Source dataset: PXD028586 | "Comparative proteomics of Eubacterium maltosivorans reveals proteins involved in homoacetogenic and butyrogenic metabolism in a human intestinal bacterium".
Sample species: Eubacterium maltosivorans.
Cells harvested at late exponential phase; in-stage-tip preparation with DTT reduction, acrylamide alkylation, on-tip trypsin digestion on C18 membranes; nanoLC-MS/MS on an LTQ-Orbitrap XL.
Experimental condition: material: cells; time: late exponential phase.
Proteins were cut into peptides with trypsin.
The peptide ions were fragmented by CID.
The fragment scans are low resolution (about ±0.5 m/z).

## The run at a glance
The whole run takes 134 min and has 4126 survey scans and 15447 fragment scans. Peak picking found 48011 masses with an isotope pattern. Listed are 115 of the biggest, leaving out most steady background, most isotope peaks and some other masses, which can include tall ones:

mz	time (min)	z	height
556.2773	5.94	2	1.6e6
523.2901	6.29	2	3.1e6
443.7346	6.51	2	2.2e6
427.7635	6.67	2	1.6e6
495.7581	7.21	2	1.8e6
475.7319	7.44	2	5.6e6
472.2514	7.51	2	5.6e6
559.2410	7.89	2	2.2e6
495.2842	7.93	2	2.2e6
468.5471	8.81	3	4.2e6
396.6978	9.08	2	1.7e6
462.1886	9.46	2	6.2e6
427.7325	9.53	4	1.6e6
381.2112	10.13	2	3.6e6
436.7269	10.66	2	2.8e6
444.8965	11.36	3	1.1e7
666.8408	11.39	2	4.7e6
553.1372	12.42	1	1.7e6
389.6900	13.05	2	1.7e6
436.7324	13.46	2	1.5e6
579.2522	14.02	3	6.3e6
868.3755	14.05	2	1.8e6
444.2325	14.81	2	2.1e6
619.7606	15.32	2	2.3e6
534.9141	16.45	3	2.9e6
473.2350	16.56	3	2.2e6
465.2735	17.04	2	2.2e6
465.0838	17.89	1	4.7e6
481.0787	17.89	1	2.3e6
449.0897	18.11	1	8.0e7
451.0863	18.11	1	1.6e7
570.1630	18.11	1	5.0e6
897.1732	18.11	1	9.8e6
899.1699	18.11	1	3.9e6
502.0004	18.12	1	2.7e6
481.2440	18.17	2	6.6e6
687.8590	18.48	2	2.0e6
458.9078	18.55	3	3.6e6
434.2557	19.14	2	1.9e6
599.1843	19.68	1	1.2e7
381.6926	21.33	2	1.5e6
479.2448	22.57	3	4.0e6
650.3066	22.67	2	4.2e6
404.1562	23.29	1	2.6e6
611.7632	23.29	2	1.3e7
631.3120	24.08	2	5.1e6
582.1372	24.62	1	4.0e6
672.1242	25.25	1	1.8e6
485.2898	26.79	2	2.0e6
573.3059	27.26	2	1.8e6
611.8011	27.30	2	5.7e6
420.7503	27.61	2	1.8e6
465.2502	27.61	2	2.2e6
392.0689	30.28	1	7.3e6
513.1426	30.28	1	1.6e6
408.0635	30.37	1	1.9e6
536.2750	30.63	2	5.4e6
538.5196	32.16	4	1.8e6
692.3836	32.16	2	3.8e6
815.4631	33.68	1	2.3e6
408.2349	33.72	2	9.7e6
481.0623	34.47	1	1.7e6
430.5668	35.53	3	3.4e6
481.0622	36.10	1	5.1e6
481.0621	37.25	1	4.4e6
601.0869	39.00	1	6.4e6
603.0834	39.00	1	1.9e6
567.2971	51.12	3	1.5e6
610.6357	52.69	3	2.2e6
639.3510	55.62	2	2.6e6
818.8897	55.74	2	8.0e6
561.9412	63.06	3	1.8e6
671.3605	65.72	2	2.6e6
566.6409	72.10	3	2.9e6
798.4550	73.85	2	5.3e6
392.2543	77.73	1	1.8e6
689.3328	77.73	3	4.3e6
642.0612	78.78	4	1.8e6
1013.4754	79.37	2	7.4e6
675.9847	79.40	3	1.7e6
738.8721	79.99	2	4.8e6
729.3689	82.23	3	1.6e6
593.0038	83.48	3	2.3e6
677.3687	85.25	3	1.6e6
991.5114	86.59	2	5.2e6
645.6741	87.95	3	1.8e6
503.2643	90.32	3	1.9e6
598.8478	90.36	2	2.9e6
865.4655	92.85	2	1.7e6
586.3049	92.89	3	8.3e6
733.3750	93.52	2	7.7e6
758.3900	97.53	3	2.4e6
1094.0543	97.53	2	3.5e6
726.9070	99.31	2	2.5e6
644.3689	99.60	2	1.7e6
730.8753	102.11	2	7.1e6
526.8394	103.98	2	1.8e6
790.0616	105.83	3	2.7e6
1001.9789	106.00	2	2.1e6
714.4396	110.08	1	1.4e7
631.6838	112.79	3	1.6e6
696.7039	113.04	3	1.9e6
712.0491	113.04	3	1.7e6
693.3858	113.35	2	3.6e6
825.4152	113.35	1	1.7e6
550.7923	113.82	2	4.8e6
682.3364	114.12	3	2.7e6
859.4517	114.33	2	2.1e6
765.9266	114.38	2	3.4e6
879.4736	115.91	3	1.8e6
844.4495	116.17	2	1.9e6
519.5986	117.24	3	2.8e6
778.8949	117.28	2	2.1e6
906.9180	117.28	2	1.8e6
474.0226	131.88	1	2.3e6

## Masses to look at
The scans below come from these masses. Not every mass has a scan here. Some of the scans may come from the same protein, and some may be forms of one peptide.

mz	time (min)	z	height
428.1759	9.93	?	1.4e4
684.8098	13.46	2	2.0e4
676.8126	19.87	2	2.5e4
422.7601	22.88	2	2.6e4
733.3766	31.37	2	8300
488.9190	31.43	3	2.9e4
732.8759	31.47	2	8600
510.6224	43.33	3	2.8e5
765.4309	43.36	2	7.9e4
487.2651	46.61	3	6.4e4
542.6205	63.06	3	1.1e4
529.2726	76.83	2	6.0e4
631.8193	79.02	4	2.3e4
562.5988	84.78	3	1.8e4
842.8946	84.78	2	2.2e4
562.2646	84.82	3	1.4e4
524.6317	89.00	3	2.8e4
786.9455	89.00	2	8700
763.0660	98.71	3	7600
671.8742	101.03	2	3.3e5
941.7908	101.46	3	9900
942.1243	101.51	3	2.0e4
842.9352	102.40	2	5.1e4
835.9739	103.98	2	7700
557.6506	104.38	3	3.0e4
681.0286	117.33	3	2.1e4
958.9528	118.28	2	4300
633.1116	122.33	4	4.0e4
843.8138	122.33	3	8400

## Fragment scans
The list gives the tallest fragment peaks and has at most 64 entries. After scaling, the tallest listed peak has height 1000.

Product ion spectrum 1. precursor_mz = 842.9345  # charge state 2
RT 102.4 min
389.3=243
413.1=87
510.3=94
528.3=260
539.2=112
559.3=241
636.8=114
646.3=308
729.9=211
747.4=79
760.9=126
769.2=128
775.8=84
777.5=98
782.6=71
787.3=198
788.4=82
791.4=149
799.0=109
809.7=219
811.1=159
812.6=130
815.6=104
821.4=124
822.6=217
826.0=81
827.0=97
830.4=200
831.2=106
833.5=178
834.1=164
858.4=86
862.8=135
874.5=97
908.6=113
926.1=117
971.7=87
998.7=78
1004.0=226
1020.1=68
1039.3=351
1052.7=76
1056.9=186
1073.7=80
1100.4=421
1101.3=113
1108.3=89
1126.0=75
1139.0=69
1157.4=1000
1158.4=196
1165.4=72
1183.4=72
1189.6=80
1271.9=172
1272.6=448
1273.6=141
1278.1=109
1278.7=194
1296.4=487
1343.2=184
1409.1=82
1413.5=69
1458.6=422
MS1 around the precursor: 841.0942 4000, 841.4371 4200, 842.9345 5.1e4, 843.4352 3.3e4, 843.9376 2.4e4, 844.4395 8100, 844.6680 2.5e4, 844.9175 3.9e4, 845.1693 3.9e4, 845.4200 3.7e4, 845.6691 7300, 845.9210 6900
Candidate sequences:
1. ILDADGPEDISGILEK | near certain, 99%
Fragment ions:
1157.4 → y11
1296.4 → b13
1272.6 → y12
1458.6 → y14
1100.4 → y10
1039.3 → b10
646.3 → y6
528.3 → b5
389.3 → y3
559.3 → y5
729.9 → y14++
1158.4 → y11 isotope
1278.7 → b13-H2O
834.1 → precursor-H2O++
1273.6 → y12 isotope
636.8 → y12++
1101.3 → y10 isotope
874.5 → y8
510.3 → b5-H2O
1108.3 → b11-H2O
413.1 → b4
1165.4 → b12-H2O
1183.4 → b12

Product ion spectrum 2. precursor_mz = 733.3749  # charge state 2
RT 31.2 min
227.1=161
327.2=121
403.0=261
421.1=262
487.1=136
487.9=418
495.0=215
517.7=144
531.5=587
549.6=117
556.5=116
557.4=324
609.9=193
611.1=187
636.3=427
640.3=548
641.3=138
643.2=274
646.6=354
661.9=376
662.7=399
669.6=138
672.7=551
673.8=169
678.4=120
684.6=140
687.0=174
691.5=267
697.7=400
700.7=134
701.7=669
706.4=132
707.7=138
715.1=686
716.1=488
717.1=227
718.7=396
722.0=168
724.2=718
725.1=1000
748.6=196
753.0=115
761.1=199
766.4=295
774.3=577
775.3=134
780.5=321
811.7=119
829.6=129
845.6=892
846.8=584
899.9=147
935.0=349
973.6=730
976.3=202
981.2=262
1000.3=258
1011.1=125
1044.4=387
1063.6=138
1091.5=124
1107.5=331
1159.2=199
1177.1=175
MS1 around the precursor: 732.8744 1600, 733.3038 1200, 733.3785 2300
Candidate sequences:
1. SVFSAKAQDNELR isolated at M+1 | near certain, 99%
Fragment ions:
845.6 → y7
973.6 → y8
724.2 → precursor-H2O++
531.5 → y4
774.3 → y6
1044.4 → y9
646.6 → y5
691.5 → b7
775.3 → y6 isotope

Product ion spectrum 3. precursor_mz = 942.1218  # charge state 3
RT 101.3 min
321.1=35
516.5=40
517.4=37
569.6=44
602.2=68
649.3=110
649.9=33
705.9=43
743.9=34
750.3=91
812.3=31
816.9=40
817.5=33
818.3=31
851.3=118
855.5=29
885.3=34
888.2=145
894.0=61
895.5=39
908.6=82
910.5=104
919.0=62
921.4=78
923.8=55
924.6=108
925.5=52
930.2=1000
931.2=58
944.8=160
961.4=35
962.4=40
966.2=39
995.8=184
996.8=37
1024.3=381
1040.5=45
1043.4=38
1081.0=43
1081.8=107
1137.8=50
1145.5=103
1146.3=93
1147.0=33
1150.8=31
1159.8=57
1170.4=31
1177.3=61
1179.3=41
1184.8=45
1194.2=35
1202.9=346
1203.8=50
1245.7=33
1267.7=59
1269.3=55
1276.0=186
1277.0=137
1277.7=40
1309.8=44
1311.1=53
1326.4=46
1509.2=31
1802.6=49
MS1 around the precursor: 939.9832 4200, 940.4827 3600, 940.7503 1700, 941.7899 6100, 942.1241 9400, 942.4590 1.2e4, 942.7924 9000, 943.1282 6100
Candidate sequences:
1. GSQFNENGMPTYSLPLKIEDAPEGTK isolated at M+1 | likely, 80%
2. other | long shot, 20%
Fragment ions:
930.2 → y17++
1024.3 → y19++
1202.9 → y22++
1276.0 → y23++
995.8 → y18++
888.2 → y24-H2O+++ or y24-NH3+++
851.3 → y23+++
649.3 → y12++
1145.5 → y21++ or b11-H2O
602.2 → y6
1326.4 → b12
1081.0 → y20++
705.9 → y13++
1147.0 → b21++
812.3 → b15++

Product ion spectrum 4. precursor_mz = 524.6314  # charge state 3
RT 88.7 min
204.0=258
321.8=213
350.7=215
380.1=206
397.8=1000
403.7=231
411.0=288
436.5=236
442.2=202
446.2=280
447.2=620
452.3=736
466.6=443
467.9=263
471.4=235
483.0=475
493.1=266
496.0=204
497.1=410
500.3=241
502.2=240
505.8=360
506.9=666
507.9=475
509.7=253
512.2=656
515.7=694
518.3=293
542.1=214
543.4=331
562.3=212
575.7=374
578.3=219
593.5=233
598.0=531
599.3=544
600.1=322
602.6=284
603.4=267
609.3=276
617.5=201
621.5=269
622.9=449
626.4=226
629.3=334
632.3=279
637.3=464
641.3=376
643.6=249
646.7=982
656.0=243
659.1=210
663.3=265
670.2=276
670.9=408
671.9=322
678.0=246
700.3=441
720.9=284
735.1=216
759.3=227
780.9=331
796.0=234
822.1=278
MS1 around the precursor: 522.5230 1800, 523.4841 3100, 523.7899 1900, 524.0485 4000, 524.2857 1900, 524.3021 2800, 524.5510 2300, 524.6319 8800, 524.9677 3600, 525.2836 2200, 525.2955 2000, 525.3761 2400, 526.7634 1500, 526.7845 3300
Candidate sequences: no confident match

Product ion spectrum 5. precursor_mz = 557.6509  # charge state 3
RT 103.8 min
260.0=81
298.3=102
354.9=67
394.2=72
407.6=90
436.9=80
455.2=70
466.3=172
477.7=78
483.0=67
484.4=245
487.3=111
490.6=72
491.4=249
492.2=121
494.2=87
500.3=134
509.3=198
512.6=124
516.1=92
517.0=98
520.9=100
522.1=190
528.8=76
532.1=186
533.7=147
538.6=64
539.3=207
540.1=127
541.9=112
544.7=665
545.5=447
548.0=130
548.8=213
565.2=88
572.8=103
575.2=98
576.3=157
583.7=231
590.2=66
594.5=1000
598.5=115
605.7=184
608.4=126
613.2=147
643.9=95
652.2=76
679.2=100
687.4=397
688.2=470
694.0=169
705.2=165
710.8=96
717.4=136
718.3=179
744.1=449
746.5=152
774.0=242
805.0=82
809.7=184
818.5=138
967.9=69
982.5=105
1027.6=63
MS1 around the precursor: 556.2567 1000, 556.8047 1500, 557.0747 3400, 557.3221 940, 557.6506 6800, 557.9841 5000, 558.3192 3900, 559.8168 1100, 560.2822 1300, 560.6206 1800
Candidate sequences:
1. SPLWVGGGVIFAPKSR | near certain, 99%
Fragment ions:
594.5 → y12++
544.7 → y11++
744.1 → y14++
687.4 → y13++
484.4 → b4
466.3 → b4-H2O
818.5 → y7
487.3 → y4
298.3 → b3
528.8 → y15+++

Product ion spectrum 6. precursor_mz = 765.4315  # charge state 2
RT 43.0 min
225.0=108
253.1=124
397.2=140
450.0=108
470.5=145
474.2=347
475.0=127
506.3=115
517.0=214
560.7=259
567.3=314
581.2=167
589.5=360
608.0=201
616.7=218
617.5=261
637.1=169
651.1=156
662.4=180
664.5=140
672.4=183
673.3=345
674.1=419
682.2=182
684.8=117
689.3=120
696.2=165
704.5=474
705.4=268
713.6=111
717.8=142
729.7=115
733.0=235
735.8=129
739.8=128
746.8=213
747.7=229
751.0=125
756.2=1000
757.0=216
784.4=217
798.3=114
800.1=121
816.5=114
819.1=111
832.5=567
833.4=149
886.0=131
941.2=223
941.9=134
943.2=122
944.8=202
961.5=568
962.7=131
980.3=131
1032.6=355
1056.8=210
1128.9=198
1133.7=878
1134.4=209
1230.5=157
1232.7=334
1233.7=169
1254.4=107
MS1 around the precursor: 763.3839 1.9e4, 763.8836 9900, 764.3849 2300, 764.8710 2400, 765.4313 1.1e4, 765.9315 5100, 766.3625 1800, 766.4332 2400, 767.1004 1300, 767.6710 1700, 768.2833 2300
Candidate sequences:
1. ALIVTAEKDDTVVR | near certain, 99%
Fragment ions:
756.2 → precursor-H2O++
1133.7 → y10
961.5 → y8
832.5 → y7
704.5 → y6
589.5 → y5
1032.6 → y9
474.2 → y4
673.3 → y12++
1232.7 → y11
567.3 → y10++
705.4 → y6 isotope
517.0 → y9++
1233.7 → y11 isotope
833.4 → y7 isotope
397.2 → b4
962.7 → y8 isotope
475.0 → y4 isotope

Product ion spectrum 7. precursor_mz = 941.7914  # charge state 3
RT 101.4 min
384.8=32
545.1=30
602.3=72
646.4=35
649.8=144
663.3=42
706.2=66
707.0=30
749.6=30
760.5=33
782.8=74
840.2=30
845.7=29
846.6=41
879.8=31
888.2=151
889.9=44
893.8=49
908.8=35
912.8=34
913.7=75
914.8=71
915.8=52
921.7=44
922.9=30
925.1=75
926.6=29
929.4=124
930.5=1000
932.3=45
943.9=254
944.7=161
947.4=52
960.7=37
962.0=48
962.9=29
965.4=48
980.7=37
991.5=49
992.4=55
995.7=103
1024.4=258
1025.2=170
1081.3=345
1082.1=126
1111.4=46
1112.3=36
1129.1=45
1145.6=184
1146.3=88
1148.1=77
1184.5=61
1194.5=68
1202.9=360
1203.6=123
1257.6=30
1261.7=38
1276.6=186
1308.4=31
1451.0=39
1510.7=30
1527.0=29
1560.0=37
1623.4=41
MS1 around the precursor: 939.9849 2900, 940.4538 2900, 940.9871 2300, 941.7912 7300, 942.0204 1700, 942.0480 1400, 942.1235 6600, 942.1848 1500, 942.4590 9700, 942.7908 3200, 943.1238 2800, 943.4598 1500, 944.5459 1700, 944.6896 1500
Candidate sequences:
1. GSQFNENGMPTYSLPLKIEDAPEGTK | near certain, 99%
Fragment ions:
930.5 → y17++
1202.9 → y22++
1081.3 → y20++
1024.4 → y19++
1276.6 → y23++
1145.6 → y21++ or b11-H2O
888.2 → y24-H2O+++ or y24-NH3+++
649.8 → y12++
995.7 → y18++
602.3 → y6
947.4 → b9-H2O
965.4 → b9
1111.4 → b20++
663.3 → b6
846.6 → y8
749.6 → y14++

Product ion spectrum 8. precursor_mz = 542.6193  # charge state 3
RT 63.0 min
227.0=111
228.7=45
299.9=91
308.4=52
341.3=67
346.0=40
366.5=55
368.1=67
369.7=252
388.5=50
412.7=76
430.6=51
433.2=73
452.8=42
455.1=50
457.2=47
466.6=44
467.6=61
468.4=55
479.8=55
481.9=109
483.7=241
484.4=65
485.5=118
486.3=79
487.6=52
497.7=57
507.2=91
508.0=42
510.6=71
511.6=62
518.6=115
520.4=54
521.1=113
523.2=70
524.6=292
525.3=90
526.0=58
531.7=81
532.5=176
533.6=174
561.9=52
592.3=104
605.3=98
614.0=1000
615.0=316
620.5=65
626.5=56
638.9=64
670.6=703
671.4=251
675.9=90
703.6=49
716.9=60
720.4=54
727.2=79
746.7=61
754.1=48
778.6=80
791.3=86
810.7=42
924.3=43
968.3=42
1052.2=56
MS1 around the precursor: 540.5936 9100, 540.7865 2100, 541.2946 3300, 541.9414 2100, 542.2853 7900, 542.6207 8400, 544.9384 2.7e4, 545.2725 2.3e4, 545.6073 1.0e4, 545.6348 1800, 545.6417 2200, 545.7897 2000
Candidate sequences:
1. GDILFINDRDKYR isolated at M+1 | near certain, 98%
Fragment ions:
614.0 → y9++
670.6 → y10++
369.7 → y5++
483.7 → y7++
531.7 → y8-NH3++ or y8-H2O++
720.4 → y5-NH3

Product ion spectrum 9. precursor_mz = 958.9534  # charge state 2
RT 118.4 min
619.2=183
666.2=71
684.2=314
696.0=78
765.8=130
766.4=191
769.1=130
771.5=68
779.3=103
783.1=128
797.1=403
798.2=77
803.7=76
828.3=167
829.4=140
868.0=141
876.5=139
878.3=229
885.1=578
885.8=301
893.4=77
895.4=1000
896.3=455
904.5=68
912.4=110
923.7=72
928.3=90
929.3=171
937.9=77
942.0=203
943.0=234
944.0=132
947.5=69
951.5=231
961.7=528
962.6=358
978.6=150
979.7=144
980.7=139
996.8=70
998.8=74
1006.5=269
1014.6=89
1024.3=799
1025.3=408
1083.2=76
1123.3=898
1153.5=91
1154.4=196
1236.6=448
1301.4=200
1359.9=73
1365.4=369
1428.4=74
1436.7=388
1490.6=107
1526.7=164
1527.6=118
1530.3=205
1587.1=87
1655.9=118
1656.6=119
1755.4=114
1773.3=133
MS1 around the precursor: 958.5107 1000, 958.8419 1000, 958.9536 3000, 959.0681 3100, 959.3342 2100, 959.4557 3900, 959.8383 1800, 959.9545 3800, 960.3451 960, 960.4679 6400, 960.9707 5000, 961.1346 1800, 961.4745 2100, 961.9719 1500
Candidate sequences: unidentified

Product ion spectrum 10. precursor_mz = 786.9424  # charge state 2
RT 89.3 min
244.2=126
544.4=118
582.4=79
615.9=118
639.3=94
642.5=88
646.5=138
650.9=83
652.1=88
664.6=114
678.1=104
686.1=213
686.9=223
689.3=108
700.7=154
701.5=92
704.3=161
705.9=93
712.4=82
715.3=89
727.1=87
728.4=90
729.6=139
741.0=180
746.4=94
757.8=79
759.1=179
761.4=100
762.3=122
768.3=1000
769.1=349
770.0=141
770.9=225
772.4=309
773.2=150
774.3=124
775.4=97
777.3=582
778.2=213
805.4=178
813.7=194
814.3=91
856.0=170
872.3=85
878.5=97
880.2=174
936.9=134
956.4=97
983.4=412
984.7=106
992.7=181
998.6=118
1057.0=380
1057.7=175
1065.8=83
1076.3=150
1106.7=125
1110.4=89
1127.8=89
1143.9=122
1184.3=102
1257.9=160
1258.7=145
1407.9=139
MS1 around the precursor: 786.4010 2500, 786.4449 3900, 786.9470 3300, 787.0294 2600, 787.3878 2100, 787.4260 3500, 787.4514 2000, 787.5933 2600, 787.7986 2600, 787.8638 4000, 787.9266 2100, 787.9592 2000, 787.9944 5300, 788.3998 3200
Candidate sequences:
1. TKEMVGILSAINAPK isolated at M+1 | very likely, 85%
2. TKEMVGILSAIN(+0.98)APK | long shot, 10%
Deamidation and a 13C precursor both add about 1 Da.
Fragment ions (best match):
777.3 → precursor-H2O++
983.4 → y10
813.7 → y8
1257.9 → b12
700.7 → y7
1258.7 → b12 isotope
1407.9 → b14-H2O
646.5 → b6
244.2 → y2
1143.9 → b11
701.5 → y7 isotope
1065.8 → y11-NH3

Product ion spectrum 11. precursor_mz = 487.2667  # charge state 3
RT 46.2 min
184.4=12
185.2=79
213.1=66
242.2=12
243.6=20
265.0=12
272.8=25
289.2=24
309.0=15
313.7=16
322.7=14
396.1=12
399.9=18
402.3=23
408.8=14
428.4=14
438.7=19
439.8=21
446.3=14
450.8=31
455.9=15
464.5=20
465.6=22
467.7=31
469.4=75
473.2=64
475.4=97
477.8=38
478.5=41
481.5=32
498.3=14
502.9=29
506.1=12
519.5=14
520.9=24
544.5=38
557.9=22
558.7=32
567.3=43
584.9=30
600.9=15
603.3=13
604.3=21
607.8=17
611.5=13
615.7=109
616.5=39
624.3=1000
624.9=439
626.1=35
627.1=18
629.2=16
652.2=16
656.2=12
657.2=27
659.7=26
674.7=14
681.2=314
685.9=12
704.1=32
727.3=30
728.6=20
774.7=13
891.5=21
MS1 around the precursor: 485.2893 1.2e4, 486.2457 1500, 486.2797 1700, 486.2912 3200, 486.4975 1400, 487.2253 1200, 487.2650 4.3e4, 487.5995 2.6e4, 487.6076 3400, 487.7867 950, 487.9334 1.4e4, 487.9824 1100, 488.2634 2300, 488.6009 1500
Candidate sequences:
1. VLDQLTMDAPKTK | near certain, 99%
Fragment ions:
624.3 → y11++
681.2 → y12++
615.7 → y11-H2O++
185.2 → a2
213.1 → b2
473.2 → y4
544.5 → y5
502.9 → y9++
891.5 → y8

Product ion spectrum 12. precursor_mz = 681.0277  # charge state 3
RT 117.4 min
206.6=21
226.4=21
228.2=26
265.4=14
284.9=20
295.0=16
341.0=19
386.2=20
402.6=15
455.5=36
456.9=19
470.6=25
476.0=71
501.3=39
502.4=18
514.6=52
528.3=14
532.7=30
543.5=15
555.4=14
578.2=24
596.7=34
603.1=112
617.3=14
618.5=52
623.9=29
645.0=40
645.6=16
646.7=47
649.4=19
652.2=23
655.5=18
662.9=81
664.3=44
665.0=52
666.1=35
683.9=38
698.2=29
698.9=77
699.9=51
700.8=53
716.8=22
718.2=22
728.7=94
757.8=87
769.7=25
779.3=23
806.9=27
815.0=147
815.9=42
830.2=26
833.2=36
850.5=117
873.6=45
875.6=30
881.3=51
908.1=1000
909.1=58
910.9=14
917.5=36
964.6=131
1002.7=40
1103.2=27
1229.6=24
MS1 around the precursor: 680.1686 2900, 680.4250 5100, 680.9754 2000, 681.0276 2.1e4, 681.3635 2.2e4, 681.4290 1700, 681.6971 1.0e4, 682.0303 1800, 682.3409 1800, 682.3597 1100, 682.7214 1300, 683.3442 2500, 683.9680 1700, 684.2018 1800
Relative to scan 1, the neutral mass is about 356.21 Da heavier. Shared peaks include scan 1's b5. Shifted by that mass, divided by the ion's charge: that scan's y6 to 1002.7 (y9 here), y12++ to 815.0 (y15++ here), y14++ to 908.1 (y17++ here).
Candidate sequences:
1. ILDADGPEDISGILEKLDK | very likely, 90%
Fragment ions:
908.1 → y17++
815.0 → y15++
964.6 → y18++
850.5 → y16++
728.7 → y13++
757.8 → y14++
664.3 → b7-H2O
1002.7 → y9
528.3 → b5

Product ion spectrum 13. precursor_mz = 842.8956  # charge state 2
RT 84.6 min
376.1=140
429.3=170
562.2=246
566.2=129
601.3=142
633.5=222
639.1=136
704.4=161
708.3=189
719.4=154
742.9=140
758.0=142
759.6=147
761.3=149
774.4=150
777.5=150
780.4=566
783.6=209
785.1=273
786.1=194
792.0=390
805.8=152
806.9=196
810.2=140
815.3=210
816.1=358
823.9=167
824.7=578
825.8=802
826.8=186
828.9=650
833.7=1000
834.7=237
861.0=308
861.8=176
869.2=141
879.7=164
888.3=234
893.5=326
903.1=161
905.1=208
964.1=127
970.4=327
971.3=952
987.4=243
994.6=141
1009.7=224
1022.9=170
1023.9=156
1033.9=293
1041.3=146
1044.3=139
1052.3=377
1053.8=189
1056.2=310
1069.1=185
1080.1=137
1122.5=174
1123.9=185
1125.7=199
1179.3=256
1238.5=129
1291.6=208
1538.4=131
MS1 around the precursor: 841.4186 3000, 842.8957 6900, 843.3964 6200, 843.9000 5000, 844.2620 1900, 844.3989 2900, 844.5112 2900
Candidate sequences:
1. FNDEGTQLFADATQK | near certain, 99%
Fragment ions:
833.7 → precursor-H2O++
780.4 → y7
792.0 → b7
1052.3 → b9
893.5 → y8
562.2 → y5
888.3 → b8-NH3
633.5 → y6
1291.6 → b12-H2O or y12-NH3
1122.5 → y10
376.1 → y3
1538.4 → b14
1238.5 → b11

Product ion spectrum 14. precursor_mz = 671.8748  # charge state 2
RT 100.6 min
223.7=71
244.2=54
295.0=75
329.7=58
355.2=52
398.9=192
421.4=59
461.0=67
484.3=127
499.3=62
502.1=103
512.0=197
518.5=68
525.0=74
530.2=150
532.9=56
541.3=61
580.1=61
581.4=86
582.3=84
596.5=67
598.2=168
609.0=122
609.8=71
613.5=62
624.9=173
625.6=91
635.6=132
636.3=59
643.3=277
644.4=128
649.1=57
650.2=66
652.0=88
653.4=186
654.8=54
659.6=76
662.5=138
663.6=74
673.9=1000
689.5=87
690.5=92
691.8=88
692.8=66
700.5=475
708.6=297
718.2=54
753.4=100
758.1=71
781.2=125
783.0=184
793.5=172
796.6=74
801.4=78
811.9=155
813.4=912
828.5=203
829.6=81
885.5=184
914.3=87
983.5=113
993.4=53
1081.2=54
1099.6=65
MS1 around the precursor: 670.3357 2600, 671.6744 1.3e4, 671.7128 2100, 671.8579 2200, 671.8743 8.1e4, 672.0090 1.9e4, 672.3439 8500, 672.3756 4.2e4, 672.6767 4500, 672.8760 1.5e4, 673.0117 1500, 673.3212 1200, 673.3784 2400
Candidate sequences:
1. EMVGILSAINAPK | near certain, 99%
Fragment ions:
813.4 → y8
700.5 → y7
643.3 → b6
530.2 → b5
644.4 → b6 isotope
983.5 → y10
801.4 → b8
1099.6 → b11
244.2 → y2

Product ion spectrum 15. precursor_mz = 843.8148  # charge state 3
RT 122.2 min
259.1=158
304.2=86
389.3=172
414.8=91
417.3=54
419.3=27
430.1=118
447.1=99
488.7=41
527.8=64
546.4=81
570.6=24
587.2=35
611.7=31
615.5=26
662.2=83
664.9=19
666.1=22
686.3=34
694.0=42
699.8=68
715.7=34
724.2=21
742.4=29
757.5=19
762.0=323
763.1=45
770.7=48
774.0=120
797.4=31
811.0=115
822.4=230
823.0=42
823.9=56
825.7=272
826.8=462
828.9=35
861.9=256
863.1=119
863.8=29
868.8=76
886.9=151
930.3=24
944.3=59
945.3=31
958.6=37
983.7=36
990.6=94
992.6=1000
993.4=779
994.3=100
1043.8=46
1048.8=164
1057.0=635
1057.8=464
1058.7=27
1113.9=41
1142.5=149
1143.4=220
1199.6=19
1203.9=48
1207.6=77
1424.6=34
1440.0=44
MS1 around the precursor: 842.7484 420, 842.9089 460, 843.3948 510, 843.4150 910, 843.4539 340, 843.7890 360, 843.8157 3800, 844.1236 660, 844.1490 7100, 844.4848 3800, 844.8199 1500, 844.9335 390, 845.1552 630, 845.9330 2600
Candidate sequences:
1. VFGIEPNEPVVHEVVVALLANKR | near certain, 99%
Fragment ions:
992.6 → y18++
1057.0 → b20++ or y19++
762.0 → y21+++
822.4 → y15++
389.3 → a4
886.9 → y16++
1142.5 → y21++
774.0 → b14++ or y14++
811.0 → y22+++
304.2 → b3
662.2 → y18+++
546.4 → b5
944.3 → y17++
757.5 → b7

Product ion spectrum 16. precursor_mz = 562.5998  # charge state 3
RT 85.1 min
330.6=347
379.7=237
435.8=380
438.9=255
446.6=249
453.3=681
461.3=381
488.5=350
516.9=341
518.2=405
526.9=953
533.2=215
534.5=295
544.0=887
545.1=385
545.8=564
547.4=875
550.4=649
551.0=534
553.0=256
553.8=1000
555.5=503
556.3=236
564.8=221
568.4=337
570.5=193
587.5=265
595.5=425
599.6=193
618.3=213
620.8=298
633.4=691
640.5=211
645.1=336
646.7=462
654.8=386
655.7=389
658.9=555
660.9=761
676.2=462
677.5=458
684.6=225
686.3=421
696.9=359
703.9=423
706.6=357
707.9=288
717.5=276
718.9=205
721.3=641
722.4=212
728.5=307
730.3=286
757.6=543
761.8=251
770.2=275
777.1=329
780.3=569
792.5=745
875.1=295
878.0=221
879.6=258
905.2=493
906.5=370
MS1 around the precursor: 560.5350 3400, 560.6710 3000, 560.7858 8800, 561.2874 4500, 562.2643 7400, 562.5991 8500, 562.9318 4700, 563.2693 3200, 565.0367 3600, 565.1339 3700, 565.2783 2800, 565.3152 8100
Candidate sequences:
1. FNDEGTQLFADATQK isolated at M+1 | toss-up, 40%
2. other | toss-up, 60%
Fragment ions:
526.9 → b9++
633.4 → y6
453.3 → b8++
780.3 → y7
654.8 → y12++
770.2 → b14++
556.3 → precursor-H2O+++

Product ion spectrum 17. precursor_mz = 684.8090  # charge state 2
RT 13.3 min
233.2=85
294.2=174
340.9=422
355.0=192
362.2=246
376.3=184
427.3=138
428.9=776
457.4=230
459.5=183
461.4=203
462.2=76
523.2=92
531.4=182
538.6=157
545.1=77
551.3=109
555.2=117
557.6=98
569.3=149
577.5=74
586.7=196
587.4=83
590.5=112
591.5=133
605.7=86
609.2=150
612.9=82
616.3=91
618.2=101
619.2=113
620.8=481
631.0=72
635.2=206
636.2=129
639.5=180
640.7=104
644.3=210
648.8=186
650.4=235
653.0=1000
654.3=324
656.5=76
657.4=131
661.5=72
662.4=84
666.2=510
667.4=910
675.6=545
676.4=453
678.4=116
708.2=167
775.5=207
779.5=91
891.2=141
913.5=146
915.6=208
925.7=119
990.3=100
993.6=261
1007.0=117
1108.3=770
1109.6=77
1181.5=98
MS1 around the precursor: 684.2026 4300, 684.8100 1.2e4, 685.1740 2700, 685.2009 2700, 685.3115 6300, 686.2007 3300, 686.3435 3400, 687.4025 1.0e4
Candidate sequences:
1. M(+15.99)IDM(+15.99)ANAEVGSAK | near certain, 99%
Fragment ions:
1108.3 → y11
675.6 → precursor-H2O++
993.6 → y10
362.2 → y4
775.5 → y8
461.4 → y5
376.3 → b3
708.2 → b6
590.5 → y6
523.2 → b4
779.5 → b7
233.2 → a2
462.2 → y5 isotope
661.5 → y7

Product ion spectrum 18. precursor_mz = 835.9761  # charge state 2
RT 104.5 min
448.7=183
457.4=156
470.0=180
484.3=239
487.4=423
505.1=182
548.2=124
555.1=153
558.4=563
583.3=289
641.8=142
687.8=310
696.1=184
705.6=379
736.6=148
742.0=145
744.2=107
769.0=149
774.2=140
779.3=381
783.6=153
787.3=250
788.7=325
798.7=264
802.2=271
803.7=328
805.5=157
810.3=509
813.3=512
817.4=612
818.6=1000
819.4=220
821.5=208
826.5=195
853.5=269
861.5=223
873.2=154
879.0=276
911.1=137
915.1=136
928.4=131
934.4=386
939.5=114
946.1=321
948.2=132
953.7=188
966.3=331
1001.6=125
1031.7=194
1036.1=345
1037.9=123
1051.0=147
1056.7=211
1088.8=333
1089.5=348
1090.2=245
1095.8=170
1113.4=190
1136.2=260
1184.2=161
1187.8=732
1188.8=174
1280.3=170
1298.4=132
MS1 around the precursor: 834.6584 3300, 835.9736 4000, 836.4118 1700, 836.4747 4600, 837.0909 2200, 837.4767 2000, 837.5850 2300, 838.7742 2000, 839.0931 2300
Same neutral mass as scan 5, at another charge. Shared peaks include that scan's b4, y4, y7, y13++ and y14++.
Candidate sequences:
1. SPLWVGGGVIFAPKSR | near certain, 98%
Fragment ions:
818.6 → y7
1187.8 → y12
558.4 → y5
487.4 → y4
705.6 → y6 or b14++
1088.8 → y11
687.8 → y13++
583.3 → b5
853.5 → b9
484.3 → b4
819.4 → y7 isotope
1031.7 → y10
1188.8 → y12 isotope
1095.8 → b11-H2O
736.6 → b8-H2O
744.2 → y14++

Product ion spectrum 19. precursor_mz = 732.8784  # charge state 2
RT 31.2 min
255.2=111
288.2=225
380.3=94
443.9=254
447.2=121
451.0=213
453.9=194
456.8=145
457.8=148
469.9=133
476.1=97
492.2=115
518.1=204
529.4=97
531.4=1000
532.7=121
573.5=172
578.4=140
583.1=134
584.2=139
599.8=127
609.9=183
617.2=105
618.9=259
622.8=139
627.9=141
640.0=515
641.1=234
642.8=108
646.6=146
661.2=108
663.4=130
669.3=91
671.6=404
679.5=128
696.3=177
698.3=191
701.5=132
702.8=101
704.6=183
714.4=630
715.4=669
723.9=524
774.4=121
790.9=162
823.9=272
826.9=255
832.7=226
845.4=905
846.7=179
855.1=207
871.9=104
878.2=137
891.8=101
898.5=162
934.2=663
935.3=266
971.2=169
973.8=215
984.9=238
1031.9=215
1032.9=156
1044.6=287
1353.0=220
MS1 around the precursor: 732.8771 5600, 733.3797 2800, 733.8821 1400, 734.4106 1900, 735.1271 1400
Candidate sequences:
1. SVFSAKAQDNELR | near certain, 99%
Fragment ions:
531.4 → y4
845.4 → y7
934.2 → b9
723.9 → precursor-H2O++
640.0 → y11++
1044.6 → y9
935.3 → b9 isotope
288.2 → y2
973.8 → y8
774.4 → y6
492.2 → b5

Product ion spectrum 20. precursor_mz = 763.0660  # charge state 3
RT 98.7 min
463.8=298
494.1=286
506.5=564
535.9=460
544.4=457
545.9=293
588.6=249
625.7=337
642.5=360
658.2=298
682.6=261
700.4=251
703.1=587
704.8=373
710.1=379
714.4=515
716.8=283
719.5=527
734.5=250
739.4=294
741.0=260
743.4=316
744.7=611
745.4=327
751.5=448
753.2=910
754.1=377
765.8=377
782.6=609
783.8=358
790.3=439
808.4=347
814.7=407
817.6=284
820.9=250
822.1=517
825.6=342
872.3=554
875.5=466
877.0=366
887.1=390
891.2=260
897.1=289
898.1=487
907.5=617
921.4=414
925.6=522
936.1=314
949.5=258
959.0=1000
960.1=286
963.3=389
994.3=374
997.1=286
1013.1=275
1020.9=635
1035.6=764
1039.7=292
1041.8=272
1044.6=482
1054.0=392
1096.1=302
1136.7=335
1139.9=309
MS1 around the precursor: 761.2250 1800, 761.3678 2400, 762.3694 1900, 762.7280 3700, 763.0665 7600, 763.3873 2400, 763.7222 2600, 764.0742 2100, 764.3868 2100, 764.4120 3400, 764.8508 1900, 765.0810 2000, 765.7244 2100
Candidate sequences:
1. AQDNELRVLDQLTMDAPKTK isolated at M+1 | long shot, 35%
2. AQDN(+0.98)ELRVLDQLTMDAPKTK | long shot, 10%
3. other | toss-up, 55%
Deamidation and a 13C precursor both add about 1 Da.
Fragment ions (best match):
907.5 → b16++
872.3 → b15++
544.4 → y5
790.3 → y7
814.7 → b14++
808.4 → y14++
658.2 → y17+++
463.8 → b8++
739.4 → y19+++
1039.7 → b9

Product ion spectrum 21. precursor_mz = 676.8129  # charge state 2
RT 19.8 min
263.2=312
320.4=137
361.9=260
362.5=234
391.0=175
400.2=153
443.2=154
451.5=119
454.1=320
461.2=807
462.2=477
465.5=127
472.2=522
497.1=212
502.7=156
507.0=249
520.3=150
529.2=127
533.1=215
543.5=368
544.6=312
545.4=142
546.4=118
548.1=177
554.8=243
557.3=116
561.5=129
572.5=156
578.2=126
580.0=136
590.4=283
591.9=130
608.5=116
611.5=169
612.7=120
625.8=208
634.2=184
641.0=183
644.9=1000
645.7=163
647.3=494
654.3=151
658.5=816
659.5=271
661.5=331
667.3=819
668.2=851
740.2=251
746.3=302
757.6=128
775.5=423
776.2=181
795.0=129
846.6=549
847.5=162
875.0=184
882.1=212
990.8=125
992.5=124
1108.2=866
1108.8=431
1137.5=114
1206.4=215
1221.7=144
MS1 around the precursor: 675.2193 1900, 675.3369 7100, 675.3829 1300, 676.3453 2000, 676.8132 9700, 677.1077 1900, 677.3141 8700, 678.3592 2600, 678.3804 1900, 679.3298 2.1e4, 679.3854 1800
Relative to scan 17, the neutral mass is about 15.99 Da lighter. The peaks in common include that scan's y4, y5, y6, y7, y8 and y11.
Candidate sequences:
1. MIDM(+15.99)ANAEVGSAK | near certain, 99%
Fragment ions:
668.2 → precursor-H2O++
461.2 → y5
846.6 → y9
1108.8 → y11
775.5 → y8
661.5 → y7
590.4 → y6
554.8 → y11++
362.5 → y4
611.5 → y12++
847.5 → y9 isotope
572.5 → y6-H2O
1221.7 → y12
757.6 → y8-H2O
578.2 → b5

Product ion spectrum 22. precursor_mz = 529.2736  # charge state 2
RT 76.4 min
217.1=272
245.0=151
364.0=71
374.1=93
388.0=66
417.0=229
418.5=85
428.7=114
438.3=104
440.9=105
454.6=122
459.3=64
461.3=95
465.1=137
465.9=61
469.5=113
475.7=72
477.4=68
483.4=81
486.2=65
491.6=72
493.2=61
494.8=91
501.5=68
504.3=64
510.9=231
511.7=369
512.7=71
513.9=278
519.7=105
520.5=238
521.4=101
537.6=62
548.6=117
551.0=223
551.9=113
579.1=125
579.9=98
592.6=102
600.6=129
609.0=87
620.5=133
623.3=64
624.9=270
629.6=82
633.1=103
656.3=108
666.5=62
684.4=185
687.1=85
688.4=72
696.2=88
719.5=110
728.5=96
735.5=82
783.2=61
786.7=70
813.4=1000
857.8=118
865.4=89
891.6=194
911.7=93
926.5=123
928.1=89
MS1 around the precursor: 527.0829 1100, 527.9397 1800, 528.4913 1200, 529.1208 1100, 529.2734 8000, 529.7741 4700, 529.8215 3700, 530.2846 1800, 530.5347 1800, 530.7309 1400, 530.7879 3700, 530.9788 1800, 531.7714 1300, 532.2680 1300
Candidate sequences:
1. MIEFVYGAK | near certain, 99%
Fragment ions:
813.4 → y7
217.1 → a2
520.5 → precursor-H2O++
684.4 → y6
245.0 → b2
620.5 → b5
926.5 → y8
438.3 → y4
374.1 → b3
783.2 → b6
493.2 → a4

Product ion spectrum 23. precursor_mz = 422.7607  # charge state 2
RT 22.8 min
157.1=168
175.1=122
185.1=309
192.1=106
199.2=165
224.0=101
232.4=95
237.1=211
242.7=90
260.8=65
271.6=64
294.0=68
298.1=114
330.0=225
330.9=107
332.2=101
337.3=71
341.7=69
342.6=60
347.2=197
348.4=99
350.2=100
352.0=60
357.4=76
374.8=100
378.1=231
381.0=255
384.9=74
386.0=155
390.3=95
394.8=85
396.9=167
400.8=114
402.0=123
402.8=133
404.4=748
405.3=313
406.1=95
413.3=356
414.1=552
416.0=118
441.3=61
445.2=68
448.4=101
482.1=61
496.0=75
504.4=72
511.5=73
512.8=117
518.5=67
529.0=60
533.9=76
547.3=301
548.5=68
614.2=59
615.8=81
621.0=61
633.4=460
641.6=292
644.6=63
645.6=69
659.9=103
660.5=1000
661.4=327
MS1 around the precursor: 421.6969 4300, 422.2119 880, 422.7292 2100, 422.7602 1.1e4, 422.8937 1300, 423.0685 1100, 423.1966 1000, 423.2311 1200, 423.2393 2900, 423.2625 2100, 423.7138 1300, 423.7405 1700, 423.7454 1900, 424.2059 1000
Relative to scan 6, the neutral mass is about 685.34 Da lighter. Shifted by that mass: that scan's y9 to 347.2 (y3 here), y10 to 448.4 (y4 here), y11 to 547.3 (y5 here).
Candidate sequences:
1. ALIVTAEK | very likely, 90%
Fragment ions:
660.5 → y6
414.1 → precursor-H2O++
661.4 → y6 isotope
185.1 → b2
547.3 → y5
347.2 → y3
157.1 → a2
298.1 → b3
448.4 → y4

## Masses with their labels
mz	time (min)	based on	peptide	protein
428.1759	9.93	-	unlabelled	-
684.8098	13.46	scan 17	M(+15.99)IDM(+15.99)ANAEVGSAK	Thymidine kinase (A0A4P9CBW5)
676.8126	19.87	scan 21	MIDM(+15.99)ANAEVGSAK	Thymidine kinase (A0A4P9CBW5)
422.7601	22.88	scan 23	ALIVTAEK	rplD
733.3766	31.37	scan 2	SVFSAKAQDNELR isolated at M+1	rplD
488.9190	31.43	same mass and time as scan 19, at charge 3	SVFSAKAQDNELR	rplD
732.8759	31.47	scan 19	SVFSAKAQDNELR	rplD
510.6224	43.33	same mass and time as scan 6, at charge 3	ALIVTAEKDDTVVR	rplD
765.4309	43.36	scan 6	ALIVTAEKDDTVVR	rplD
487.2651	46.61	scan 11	VLDQLTMDAPKTK	rplD
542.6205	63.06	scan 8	GDILFINDRDKYR isolated at M+1	Thymidine kinase (A0A4P9CBW5)
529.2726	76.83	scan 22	MIEFVYGAK	Thymidine kinase (A0A4P9CBW5)
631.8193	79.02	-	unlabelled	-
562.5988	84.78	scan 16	FNDEGTQLFADATQK isolated at M+1 (only a guess)	secD, if the peptide is right
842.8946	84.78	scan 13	FNDEGTQLFADATQK	secD
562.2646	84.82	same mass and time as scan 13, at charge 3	FNDEGTQLFADATQK	secD
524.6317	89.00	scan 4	unlabelled	-
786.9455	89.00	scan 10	TKEMVGILSAINAPK isolated at M+1	rplD
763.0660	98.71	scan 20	AQDNELRVLDQLTMDAPKTK isolated at M+1 (only a guess)	rplD, if the peptide is right
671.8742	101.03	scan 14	EMVGILSAINAPK	rplD
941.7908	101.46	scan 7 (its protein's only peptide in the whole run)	GSQFNENGMPTYSLPLKIEDAPEGTK	YbhB/YbcL family Raf kinase inhibitor-like protein (A0A4P9C9E1) (rests on one peptide)
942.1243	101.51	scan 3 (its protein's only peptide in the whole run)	GSQFNENGMPTYSLPLKIEDAPEGTK isolated at M+1 (uncertain)	YbhB/YbcL family Raf kinase inhibitor-like protein (A0A4P9C9E1), if the peptide is right (rests on one peptide)
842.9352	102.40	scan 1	ILDADGPEDISGILEK	Thymidine kinase (A0A4P9CBW5)
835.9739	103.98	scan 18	SPLWVGGGVIFAPKSR	rplD
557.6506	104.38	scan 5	SPLWVGGGVIFAPKSR	rplD
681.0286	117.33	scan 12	ILDADGPEDISGILEKLDK	Thymidine kinase (A0A4P9CBW5)
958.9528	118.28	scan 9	unlabelled	-
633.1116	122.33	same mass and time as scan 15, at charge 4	VFGIEPNEPVVHEVVVALLANKR	rplD
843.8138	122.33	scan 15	VFGIEPNEPVVHEVVVALLANKR	rplD

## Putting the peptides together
- Scans 1, 8, 12, 17, 21 and 22: 5 peptides of Thymidine kinase (CPZ25_018235, A0A4P9CBW5). These scans cover residues 1-9, 17-42 and 90-108 of its 136 residues.
- Scans 2, 5, 6, 10, 11, 14, 15, 18, 19 and 23: 8 peptides of Large ribosomal subunit protein uL4 (rplD, A0A4P9C855). These scans cover residues 23-45, 80-95 and 112-164 of its 206 residues. Scan 20 may belong here too.